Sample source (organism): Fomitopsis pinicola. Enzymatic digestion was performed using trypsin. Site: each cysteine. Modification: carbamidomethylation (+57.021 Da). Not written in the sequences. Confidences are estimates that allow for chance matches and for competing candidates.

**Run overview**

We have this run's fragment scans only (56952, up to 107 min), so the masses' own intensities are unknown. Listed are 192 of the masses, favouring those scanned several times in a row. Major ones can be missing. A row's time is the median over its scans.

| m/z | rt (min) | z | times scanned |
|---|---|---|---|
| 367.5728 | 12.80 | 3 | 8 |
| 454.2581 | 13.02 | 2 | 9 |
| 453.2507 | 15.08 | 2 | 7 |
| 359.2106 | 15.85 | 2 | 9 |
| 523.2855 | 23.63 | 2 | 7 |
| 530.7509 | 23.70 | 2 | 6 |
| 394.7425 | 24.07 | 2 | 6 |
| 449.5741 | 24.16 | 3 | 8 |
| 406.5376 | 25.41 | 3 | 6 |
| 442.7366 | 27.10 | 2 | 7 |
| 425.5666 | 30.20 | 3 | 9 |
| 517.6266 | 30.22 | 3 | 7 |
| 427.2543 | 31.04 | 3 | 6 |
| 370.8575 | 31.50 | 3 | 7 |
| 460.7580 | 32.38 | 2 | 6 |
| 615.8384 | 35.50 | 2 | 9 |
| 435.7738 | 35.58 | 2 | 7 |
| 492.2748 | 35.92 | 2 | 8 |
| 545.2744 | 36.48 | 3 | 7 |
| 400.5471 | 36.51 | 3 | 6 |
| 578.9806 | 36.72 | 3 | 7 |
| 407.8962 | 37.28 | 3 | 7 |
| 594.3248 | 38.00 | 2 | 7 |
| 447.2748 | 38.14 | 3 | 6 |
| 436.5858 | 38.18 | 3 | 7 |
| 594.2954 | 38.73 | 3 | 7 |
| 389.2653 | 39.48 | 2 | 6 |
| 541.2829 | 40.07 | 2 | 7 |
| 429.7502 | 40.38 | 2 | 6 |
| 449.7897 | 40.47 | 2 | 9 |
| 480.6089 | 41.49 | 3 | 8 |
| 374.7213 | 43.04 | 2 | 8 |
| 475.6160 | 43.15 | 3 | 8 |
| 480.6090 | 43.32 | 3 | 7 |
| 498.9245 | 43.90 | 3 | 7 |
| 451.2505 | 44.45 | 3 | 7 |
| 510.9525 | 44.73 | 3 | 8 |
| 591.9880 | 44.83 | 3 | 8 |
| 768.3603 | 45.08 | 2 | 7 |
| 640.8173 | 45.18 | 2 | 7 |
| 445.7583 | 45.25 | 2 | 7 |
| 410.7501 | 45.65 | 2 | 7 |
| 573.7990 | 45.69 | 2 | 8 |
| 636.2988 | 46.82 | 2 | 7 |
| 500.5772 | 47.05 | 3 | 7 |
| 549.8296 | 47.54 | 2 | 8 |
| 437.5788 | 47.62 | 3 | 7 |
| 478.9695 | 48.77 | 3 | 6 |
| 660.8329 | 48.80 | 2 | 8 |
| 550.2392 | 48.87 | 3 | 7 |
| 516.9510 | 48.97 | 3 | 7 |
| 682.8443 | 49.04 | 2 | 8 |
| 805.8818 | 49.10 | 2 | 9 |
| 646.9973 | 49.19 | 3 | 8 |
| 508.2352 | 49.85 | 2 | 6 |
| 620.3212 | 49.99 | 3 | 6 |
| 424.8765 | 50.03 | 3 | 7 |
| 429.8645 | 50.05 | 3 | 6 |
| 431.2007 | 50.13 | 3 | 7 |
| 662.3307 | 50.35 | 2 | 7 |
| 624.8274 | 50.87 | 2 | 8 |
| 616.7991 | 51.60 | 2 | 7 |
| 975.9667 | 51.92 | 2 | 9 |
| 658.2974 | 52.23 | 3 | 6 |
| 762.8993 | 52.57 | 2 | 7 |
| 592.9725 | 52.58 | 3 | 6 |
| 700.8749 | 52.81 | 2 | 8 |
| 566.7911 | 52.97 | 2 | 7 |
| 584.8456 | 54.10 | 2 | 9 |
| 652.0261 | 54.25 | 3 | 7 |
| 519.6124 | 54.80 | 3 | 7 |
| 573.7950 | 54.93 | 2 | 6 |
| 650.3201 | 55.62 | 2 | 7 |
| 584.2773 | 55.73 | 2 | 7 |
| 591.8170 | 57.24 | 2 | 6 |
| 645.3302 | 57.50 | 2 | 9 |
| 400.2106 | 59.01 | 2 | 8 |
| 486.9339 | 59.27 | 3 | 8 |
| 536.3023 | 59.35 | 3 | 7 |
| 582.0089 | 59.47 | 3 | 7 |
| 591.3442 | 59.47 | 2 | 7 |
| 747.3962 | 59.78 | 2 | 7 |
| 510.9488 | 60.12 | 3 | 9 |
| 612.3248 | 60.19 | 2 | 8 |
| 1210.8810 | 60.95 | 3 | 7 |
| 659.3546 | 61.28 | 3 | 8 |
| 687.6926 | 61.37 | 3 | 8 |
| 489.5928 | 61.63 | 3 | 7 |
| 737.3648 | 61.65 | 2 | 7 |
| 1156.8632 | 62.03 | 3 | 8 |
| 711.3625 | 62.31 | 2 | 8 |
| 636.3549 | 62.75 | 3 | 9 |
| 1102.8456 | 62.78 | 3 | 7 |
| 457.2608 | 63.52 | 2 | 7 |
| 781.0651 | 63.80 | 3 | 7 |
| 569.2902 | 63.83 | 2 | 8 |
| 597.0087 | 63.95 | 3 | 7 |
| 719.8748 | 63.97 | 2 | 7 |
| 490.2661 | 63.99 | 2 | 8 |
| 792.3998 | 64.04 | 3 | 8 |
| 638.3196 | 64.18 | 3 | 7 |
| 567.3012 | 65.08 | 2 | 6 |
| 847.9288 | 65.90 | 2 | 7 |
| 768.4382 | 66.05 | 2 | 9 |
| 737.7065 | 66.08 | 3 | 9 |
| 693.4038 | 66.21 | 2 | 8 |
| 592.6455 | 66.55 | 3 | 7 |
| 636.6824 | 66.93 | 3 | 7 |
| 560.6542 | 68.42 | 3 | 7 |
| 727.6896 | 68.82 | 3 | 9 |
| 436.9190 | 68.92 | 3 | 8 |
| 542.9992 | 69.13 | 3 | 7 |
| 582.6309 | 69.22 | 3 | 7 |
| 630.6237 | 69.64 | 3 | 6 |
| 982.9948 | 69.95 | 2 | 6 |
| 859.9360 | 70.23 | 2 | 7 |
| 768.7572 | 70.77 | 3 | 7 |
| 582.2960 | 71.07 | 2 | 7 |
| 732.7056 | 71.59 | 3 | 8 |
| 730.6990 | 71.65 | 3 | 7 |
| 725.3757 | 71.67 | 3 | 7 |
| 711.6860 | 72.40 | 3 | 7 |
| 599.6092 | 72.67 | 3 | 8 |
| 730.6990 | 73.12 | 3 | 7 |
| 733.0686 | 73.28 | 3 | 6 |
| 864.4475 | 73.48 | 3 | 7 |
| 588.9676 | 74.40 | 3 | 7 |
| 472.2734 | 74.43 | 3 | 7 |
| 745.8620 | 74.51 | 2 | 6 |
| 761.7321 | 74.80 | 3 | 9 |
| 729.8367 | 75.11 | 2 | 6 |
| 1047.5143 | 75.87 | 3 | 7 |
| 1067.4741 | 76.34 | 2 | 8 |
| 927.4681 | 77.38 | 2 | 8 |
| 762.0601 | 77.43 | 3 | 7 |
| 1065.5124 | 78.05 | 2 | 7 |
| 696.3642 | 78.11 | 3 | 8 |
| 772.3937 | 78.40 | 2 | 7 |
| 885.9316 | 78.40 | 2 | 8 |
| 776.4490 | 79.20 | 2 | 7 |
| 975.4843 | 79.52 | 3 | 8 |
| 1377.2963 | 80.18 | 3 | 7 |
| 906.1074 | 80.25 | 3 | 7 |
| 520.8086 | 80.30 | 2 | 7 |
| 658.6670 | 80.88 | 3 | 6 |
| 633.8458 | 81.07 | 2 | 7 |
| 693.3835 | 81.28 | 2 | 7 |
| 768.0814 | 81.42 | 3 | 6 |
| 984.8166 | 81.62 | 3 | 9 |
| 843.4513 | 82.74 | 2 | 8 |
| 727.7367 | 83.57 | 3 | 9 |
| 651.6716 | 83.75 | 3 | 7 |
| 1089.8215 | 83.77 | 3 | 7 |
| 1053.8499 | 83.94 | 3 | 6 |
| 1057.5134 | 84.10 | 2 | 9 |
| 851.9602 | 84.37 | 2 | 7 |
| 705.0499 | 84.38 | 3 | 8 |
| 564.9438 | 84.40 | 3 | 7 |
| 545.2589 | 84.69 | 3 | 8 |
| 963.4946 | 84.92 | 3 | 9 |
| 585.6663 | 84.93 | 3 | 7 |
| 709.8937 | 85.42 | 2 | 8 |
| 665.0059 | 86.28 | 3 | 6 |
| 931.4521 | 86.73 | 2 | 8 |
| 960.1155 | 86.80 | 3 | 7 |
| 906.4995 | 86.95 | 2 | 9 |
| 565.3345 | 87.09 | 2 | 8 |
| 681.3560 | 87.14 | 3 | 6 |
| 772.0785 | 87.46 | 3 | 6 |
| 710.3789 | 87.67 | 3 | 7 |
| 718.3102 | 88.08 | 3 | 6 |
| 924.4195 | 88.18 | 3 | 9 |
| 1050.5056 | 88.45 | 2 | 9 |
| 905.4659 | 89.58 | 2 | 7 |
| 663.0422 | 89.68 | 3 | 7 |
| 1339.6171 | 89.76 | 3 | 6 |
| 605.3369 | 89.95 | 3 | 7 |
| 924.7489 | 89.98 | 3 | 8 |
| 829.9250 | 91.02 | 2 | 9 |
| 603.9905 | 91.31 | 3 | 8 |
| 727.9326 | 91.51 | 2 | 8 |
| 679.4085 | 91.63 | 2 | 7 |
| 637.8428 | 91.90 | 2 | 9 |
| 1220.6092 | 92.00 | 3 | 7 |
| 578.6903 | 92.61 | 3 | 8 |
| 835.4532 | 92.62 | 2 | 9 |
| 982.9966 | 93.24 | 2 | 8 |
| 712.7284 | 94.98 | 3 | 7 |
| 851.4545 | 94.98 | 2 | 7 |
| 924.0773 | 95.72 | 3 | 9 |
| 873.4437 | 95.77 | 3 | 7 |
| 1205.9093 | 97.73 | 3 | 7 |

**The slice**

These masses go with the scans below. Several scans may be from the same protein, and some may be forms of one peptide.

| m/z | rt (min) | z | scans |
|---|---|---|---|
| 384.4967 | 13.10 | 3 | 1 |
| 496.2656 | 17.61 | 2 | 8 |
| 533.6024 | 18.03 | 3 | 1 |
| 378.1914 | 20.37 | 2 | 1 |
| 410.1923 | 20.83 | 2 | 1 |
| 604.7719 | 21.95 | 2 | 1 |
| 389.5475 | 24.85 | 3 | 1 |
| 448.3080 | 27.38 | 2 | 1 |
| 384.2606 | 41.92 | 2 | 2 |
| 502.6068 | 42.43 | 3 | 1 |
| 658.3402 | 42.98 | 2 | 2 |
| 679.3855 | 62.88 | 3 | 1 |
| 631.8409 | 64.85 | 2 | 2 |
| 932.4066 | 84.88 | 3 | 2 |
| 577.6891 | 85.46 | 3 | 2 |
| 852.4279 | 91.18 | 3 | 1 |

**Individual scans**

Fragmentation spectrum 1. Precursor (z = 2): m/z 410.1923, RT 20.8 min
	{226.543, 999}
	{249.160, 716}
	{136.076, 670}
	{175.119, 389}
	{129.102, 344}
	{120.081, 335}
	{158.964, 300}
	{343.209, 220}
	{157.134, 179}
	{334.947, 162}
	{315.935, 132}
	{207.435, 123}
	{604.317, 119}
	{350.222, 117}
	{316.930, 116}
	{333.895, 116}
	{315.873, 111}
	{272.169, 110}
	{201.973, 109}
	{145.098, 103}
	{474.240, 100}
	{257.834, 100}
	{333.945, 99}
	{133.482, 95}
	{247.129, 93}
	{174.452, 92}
Suggested sequence: KGCSPDR [0.55]
Protein: RanBD1 domain-containing protein (FOMPIDRAFT_1159486, S8EI28, Fomitopsis schrenkii), if the peptide is right
Assigned peaks: 175.12 = y(1), 474.24 = y(4)

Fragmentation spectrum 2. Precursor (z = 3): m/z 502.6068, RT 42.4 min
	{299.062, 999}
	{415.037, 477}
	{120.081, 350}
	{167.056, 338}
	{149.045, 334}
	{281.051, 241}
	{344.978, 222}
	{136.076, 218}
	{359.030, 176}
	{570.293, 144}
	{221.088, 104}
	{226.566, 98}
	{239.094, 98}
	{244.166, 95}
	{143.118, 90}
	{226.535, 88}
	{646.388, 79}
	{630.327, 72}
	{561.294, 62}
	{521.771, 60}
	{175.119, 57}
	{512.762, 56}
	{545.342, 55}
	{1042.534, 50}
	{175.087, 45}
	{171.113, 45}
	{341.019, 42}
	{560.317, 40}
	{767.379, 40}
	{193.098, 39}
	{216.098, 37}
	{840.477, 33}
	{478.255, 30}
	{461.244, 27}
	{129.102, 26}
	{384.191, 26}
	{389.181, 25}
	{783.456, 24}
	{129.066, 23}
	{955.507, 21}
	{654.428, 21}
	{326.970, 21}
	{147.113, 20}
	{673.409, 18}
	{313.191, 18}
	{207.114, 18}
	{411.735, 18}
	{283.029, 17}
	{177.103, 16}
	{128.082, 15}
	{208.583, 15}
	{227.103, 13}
Suggested sequence: GIAAIEAIHPSAAER [0.90]
Protein: Kynurenine 3-monooxygenase (BNA4, A0A165P3A0, Daedalea quercina)
Assigned peaks: 143.12 = a(2), 171.11 = b(2), 175.12 = y(1), 313.19 = b(4), 384.19 = y(7)(2+), 630.33 = y(6), 767.38 = y(7)

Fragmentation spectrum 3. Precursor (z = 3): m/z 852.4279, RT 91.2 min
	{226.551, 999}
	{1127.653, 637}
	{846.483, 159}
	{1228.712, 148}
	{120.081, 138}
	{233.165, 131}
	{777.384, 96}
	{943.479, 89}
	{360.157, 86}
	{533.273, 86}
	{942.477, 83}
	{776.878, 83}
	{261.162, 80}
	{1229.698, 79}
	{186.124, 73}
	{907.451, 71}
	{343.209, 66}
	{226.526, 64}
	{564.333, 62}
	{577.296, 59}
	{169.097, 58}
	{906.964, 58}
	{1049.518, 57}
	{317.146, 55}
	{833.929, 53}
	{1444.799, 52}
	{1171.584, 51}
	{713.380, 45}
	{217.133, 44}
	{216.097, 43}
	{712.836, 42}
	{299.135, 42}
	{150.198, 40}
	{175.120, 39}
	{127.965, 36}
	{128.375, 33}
Suggested sequence: NVPFDVAFLGAPFDTGTSYRPGAR [0.90]
Protein: agmatinase (FOMPIDRAFT_1037517, S8DZT5, Fomitopsis schrenkii)
Assigned peaks: 120.08 = imm(F), 175.12 = y(1), 186.12 = a(2), 533.27 = y(10)(2+), 712.84 = y(13)(2+), 776.88 = y(15)(2+), 777.38 = y(15)(2+) M+1, 906.96 = y(17)(2+), 942.48 = y(18)(2+), 1049.52 = y(20)(2+), 1171.58 = y(22)(2+)
Probably mixed in: FISQTPAILNYLAPR [z=2] - 261.16 = b(2), 343.21 = y(3), 577.30 = b(5), 846.48 = y(7), 1127.65 = y(10), 1228.71 = y(11)

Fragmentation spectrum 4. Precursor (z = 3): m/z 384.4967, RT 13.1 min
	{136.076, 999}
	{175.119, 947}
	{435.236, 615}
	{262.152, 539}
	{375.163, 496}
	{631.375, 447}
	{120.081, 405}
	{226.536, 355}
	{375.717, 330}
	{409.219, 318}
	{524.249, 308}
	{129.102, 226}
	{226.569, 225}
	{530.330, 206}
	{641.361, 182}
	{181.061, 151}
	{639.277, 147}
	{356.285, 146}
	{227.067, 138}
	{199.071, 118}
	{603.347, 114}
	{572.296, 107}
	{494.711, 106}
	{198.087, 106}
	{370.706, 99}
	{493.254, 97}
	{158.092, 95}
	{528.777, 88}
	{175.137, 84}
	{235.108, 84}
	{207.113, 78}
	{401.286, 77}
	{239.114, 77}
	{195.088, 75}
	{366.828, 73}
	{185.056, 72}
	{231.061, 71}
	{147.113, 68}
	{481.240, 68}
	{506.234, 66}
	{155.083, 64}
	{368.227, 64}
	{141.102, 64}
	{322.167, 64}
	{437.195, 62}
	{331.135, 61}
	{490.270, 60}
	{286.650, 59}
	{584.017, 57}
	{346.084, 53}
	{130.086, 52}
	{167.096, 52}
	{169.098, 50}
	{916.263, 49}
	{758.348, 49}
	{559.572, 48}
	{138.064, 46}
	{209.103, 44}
Suggested sequence: YDDDAHPYR [0.99]
Protein: AB hydrolase-1 domain-containing protein (FOMPIDRAFT_93907, S8EWU6, Fomitopsis schrenkii)
Assigned peaks: 136.08 = imm(Y), 158.09 = y(1)-NH3, 175.12 = y(1), 286.65 = y(4)(2+), 322.17 = y(5)(2+), 435.24 = y(3), 437.20 = y(7)(2+), 494.71 = y(8)(2+), 572.30 = y(4), 758.35 = y(6)

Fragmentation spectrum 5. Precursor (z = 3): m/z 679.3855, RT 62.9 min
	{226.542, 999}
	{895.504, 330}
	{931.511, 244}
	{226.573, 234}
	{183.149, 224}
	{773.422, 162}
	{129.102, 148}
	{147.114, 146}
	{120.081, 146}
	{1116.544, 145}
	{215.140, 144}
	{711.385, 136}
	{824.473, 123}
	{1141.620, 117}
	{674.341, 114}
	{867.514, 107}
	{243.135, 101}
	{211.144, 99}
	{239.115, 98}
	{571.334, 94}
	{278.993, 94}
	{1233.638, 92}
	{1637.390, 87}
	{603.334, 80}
Suggested sequence: VVRPDGSLAPLGETGELVVK [0.90]
Protein: Acetyl-CoA synthetase-like protein (FOMPIDRAFT_150709, S8DTQ1, Fomitopsis schrenkii)
Assigned peaks: 129.10 = y(1)-H2O, 147.11 = y(1), 571.33 = y(11)(2+), 711.39 = b(7), 824.47 = b(8), 867.51 = a(9), 895.50 = b(9), 931.51 = y(9)

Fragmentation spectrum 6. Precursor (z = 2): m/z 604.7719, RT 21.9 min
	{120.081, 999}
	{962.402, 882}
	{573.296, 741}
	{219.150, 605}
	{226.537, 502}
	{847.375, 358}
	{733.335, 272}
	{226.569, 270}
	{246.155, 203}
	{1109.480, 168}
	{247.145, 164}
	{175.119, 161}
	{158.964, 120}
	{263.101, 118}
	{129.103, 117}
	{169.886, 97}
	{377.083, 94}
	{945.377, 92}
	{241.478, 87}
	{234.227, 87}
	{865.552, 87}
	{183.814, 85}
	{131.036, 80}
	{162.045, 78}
Suggested sequence: VFDNCPTEAR [0.99]
Protein: NAD-dependent epimerase/dehydratase domain-containing protein (FOMPIDRAFT_1028703, S8EEI0, Fomitopsis schrenkii)
Assigned peaks: 120.08 = imm(F), 175.12 = y(1), 219.15 = a(2), 246.16 = y(2), 247.15 = b(2), 263.10 = int(FD), 573.30 = y(5), 733.34 = y(6), 847.38 = y(7), 945.38 = b(8)-H2O, 962.40 = y(8), 1109.48 = y(9)

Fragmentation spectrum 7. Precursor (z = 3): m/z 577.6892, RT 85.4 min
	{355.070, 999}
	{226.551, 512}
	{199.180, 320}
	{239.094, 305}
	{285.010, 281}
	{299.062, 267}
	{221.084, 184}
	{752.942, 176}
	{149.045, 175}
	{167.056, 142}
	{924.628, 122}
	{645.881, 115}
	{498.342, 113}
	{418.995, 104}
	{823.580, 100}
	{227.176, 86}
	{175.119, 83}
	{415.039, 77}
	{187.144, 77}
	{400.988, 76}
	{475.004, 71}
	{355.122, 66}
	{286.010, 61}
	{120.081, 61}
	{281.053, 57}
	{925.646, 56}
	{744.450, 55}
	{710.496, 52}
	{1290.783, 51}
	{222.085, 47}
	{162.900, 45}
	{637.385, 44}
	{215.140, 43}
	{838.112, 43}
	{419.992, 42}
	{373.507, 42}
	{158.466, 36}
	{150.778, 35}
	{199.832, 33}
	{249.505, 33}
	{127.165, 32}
Suggested sequence: IITLGGDHTIVLPLLR [0.90]
Protein: agmatinase (FOMPIDRAFT_1037517, S8DZT5, Fomitopsis schrenkii)
Assigned peaks: 175.12 = y(1), 199.18 = a(2), 227.18 = b(2), 498.34 = y(4), 645.88 = y(12)(2+), 710.50 = y(6), 752.94 = y(14)(2+), 823.58 = y(7), 924.63 = y(8)

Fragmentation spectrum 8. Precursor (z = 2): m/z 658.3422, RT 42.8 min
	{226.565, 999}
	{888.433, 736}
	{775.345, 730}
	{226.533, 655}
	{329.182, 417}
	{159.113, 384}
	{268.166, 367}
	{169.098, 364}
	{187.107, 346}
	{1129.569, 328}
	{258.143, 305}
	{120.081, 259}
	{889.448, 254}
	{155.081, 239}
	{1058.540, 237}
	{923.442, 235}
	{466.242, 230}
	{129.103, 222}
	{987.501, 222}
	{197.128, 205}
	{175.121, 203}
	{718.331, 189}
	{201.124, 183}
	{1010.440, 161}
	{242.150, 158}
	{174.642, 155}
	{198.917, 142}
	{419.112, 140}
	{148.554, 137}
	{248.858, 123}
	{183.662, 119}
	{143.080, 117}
Suggested sequence: SVAAVIGHDFGSR [0.99]
Protein: AB hydrolase-1 domain-containing protein (FOMPIDRAFT_93907, S8EWU6, Fomitopsis schrenkii)
Assigned peaks: 120.08 = imm(F), 159.11 = a(2), 169.10 = b(2)-H2O, 175.12 = y(1), 187.11 = b(2), 242.15 = int(VAA), 258.14 = b(3), 329.18 = b(4), 466.24 = y(4), 718.33 = y(6), 775.35 = y(7), 888.43 = y(8), 987.50 = y(9), 1058.54 = y(10), 1129.57 = y(11)

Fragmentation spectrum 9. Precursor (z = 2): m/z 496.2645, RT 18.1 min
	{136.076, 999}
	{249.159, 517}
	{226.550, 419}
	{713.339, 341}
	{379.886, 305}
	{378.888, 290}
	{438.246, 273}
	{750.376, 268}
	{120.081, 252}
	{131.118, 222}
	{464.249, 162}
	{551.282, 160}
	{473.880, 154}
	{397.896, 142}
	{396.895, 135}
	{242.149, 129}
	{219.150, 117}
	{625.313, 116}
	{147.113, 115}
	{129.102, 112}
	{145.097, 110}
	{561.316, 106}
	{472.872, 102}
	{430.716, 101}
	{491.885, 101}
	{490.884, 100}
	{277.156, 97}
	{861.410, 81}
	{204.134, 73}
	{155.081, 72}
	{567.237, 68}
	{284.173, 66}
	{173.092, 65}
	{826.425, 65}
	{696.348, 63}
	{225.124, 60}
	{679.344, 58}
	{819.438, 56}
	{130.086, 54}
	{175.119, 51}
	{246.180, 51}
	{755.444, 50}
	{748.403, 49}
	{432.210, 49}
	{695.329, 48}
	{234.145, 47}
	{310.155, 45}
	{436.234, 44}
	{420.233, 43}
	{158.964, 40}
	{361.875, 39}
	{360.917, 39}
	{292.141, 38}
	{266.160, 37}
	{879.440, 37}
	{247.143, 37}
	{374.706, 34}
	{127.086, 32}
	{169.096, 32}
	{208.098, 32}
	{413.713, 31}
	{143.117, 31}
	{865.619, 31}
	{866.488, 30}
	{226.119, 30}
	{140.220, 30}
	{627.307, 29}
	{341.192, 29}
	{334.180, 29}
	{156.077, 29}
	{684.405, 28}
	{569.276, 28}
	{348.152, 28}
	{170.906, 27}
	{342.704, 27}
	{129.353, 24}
Suggested sequence: LQAQSPYGK [0.99]
Protein: NAD-dependent epimerase/dehydratase domain-containing protein (FOMPIDRAFT_1028703, S8EEI0, Fomitopsis schrenkii)
Assigned peaks: 129.10 = y(1)-H2O, 130.09 = y(1)-NH3, 136.08 = imm(Y), 147.11 = y(1), 204.13 = y(2), 225.12 = b(2)-NH3, 242.15 = b(2), 430.72 = y(8)-H2O(2+), 464.25 = y(4), 551.28 = y(5), 679.34 = y(6), 750.38 = y(7), 861.41 = y(8)-NH3
Probably mixed in: YLGSMPGHK [z=2] - 277.16 = b(2), 284.17 = y(2), 341.19 = y(3), 438.25 = y(4), 713.34 = y(7), 826.43 = y(8)

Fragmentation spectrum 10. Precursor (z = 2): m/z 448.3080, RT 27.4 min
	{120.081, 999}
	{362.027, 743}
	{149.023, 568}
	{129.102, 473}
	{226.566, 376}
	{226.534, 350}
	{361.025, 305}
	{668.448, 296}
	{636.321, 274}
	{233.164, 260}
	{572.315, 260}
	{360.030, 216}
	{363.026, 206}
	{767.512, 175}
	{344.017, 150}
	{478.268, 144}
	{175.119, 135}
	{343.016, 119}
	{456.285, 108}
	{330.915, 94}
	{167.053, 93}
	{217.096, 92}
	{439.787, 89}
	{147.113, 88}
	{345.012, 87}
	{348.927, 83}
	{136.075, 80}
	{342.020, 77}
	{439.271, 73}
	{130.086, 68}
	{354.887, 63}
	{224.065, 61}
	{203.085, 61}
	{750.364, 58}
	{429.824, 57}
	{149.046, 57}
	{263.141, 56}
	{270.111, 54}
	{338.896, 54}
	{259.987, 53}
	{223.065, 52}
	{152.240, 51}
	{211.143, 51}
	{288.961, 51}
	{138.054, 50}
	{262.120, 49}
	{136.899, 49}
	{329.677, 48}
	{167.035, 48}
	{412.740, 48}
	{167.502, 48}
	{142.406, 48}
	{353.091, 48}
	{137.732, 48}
Suggested sequence: KVVLPIAR [0.90]
Protein: AB hydrolase-1 domain-containing protein (FOMPIDRAFT_93907, S8EWU6, Fomitopsis schrenkii)
Assigned peaks: 175.12 = y(1), 211.14 = b(2)-NH3, 439.27 = y(4)-NH3, 439.79 = precursor-NH3(2+), 456.29 = y(4), 668.45 = y(6), 767.51 = y(7)

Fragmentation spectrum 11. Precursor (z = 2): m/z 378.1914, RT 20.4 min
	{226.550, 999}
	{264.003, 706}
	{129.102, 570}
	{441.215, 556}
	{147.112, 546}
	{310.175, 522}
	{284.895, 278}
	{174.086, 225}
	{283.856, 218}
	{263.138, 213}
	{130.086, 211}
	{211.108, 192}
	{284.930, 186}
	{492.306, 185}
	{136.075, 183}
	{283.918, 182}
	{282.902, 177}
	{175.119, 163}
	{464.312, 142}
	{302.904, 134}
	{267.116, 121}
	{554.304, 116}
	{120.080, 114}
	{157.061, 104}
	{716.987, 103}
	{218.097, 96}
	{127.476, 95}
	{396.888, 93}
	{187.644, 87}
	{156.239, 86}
Suggested sequence: unidentified

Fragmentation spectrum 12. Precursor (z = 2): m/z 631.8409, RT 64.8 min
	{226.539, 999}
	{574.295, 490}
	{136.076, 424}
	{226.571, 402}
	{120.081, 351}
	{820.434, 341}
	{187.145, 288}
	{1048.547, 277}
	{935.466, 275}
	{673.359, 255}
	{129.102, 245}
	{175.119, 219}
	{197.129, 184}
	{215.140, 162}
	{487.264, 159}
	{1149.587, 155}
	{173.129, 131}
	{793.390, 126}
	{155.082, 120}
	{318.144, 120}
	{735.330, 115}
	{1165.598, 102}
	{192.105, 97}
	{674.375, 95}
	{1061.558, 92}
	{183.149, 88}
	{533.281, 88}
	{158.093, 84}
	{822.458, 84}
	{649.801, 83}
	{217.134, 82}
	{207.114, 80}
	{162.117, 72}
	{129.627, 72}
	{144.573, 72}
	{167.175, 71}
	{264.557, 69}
Suggested sequence: ITLDFVSPSGAR [0.99]
Protein: DUF453-domain-containing protein (FOMPIDRAFT_1029683, S8FJW0, Fomitopsis schrenkii)
Assigned peaks: 120.08 = imm(F), 158.09 = y(1)-NH3, 175.12 = y(1), 187.15 = a(2), 197.13 = b(2)-H2O, 215.14 = b(2), 487.26 = y(5), 574.30 = y(6), 673.36 = y(7), 820.43 = y(8), 935.47 = y(9), 1048.55 = y(10), 1149.59 = y(11)

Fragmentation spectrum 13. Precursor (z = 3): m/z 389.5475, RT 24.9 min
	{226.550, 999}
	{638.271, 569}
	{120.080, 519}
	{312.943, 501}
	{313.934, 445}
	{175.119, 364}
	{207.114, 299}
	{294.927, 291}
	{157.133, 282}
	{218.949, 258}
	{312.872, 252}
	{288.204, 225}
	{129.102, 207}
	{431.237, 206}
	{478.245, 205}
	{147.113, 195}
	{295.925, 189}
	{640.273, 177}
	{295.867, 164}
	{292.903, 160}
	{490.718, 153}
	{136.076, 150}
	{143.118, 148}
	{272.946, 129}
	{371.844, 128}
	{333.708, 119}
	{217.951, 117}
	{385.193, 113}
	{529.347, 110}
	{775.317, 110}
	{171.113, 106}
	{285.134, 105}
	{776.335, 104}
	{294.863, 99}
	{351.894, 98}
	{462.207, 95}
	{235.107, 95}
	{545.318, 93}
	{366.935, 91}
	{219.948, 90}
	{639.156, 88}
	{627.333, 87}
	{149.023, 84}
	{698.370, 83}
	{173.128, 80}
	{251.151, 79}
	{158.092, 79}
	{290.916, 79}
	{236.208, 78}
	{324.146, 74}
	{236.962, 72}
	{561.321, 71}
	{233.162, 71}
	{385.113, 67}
Suggested sequence: LGLGQASHDIR [0.90]
Protein: Non-specific serine/threonine protein kinase (FOMPIDRAFT_150002, S8EFI8, Fomitopsis schrenkii)
Assigned peaks: 143.12 = a(2), 158.09 = y(1)-NH3, 171.11 = b(2), 175.12 = y(1), 288.20 = y(2), 627.33 = y(5), 698.37 = y(6)

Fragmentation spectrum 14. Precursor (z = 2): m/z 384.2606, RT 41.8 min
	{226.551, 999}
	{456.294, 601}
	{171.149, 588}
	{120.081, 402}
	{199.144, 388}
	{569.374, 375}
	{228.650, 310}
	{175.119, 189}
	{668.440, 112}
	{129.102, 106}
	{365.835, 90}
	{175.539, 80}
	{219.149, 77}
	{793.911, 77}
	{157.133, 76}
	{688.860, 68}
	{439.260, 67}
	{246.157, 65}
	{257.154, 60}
Compared with scan 10, the neutral mass is about 128.09 Da lighter. Recurring here: scan 10's y(1), y(4) and y(6).
Suggested sequence: VVLPIAR [0.99]
Protein: AB hydrolase-1 domain-containing protein (FOMPIDRAFT_93907, S8EWU6, Fomitopsis schrenkii)
Assigned peaks: 171.15 = a(2), 175.12 = y(1), 199.14 = b(2), 228.65 = y(4)(2+), 246.16 = y(2), 439.26 = y(4)-NH3, 456.29 = y(4), 569.37 = y(5), 668.44 = y(6)

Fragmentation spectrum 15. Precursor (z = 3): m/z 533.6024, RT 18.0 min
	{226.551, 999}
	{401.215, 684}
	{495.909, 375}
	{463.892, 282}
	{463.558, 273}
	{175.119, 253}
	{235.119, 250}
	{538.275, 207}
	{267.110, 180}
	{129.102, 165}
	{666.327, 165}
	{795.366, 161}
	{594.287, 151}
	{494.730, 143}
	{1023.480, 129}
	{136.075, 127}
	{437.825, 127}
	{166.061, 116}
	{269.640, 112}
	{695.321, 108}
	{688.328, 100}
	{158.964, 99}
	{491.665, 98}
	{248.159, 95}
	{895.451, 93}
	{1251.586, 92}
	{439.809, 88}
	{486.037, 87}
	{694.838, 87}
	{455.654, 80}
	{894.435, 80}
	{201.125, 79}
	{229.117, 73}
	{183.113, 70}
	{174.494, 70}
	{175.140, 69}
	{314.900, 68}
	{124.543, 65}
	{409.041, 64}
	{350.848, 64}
Suggested sequence: IPHEVEVEQHPER [0.99]
Protein: 2-nitropropane dioxygenase (DAEQUDRAFT_727231, A0A165Q5Q9, Daedalea quercina)
Assigned peaks: 175.12 = y(1), 269.64 = y(4)(2+), 401.22 = y(3), 463.56 = y(11)(3+), 463.89 = y(11)(3+) M+1, 495.91 = y(12)(3+), 538.28 = y(4), 666.33 = y(5), 694.84 = y(11)(2+), 795.37 = y(6), 894.44 = y(7), 1023.48 = y(8), 1251.59 = y(10)

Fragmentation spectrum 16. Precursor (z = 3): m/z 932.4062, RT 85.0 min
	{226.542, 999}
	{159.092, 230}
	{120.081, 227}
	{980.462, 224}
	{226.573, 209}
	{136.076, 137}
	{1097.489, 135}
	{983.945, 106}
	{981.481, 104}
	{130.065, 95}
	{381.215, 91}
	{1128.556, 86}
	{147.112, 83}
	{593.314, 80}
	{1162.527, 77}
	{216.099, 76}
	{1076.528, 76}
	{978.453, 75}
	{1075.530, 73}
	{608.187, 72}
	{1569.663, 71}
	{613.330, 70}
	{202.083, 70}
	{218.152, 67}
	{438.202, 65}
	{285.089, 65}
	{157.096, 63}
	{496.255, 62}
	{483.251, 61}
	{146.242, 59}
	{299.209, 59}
Suggested sequence: not identified

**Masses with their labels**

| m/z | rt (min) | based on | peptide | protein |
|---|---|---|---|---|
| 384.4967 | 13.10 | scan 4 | YDDDAHPYR | AB hydrolase-1 domain-containing protein (S8EWU6) |
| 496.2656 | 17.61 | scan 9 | LQAQSPYGK | NAD-dependent epimerase/dehydratase domain-containing protein (S8EEI0) |
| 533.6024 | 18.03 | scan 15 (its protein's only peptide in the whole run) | IPHEVEVEQHPER | 2-nitropropane dioxygenase (A0A165Q5Q9) (rests on one peptide) |
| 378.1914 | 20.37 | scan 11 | unknown | - |
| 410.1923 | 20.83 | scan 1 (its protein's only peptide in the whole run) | KGCSPDR (uncertain) | RanBD1 domain-containing protein (S8EI28), if the peptide is right (rests on one peptide) |
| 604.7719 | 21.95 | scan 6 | VFDNCPTEAR | NAD-dependent epimerase/dehydratase domain-containing protein (S8EEI0) |
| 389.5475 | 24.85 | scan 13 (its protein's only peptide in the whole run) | LGLGQASHDIR | Non-specific serine/threonine protein kinase (S8EFI8) (rests on one peptide) |
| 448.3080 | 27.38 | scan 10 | KVVLPIAR | AB hydrolase-1 domain-containing protein (S8EWU6) |
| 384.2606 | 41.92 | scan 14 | VVLPIAR | AB hydrolase-1 domain-containing protein (S8EWU6) |
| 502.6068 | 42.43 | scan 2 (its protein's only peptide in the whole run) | GIAAIEAIHPSAAER | BNA4 (rests on one peptide) |
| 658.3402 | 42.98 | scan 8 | SVAAVIGHDFGSR | AB hydrolase-1 domain-containing protein (S8EWU6) |
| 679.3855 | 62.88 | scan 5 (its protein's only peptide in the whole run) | VVRPDGSLAPLGETGELVVK | Acetyl-CoA synthetase-like protein (S8DTQ1) (rests on one peptide) |
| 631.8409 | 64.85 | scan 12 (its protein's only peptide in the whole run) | ITLDFVSPSGAR | DUF453-domain-containing protein (S8FJW0) (rests on one peptide) |
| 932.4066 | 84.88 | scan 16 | unknown | - |
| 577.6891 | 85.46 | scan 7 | IITLGGDHTIVLPLLR | agmatinase (S8DZT5) |
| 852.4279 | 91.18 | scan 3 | NVPFDVAFLGAPFDTGTSYRPGAR | agmatinase (S8DZT5) |

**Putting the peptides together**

- Scans 3 and 7: 2 peptides of agmatinase (FOMPIDRAFT_1037517, S8DZT5, Fomitopsis schrenkii). These scans cover residues 76-99 and 192-207 of its 401 residues.
- Scans 4, 8, 10 and 14: 4 peptides of AB hydrolase-1 domain-containing protein (FOMPIDRAFT_93907, S8EWU6, Fomitopsis schrenkii). These scans cover residues 49-56, 84-92 and 111-123 of its 390 residues.
- Scans 6 and 9: 2 peptides of NAD-dependent epimerase/dehydratase domain-containing protein (FOMPIDRAFT_1028703, S8EEI0, Fomitopsis schrenkii). These scans cover residues 886-894 and 1001-1010 of its 1094 residues.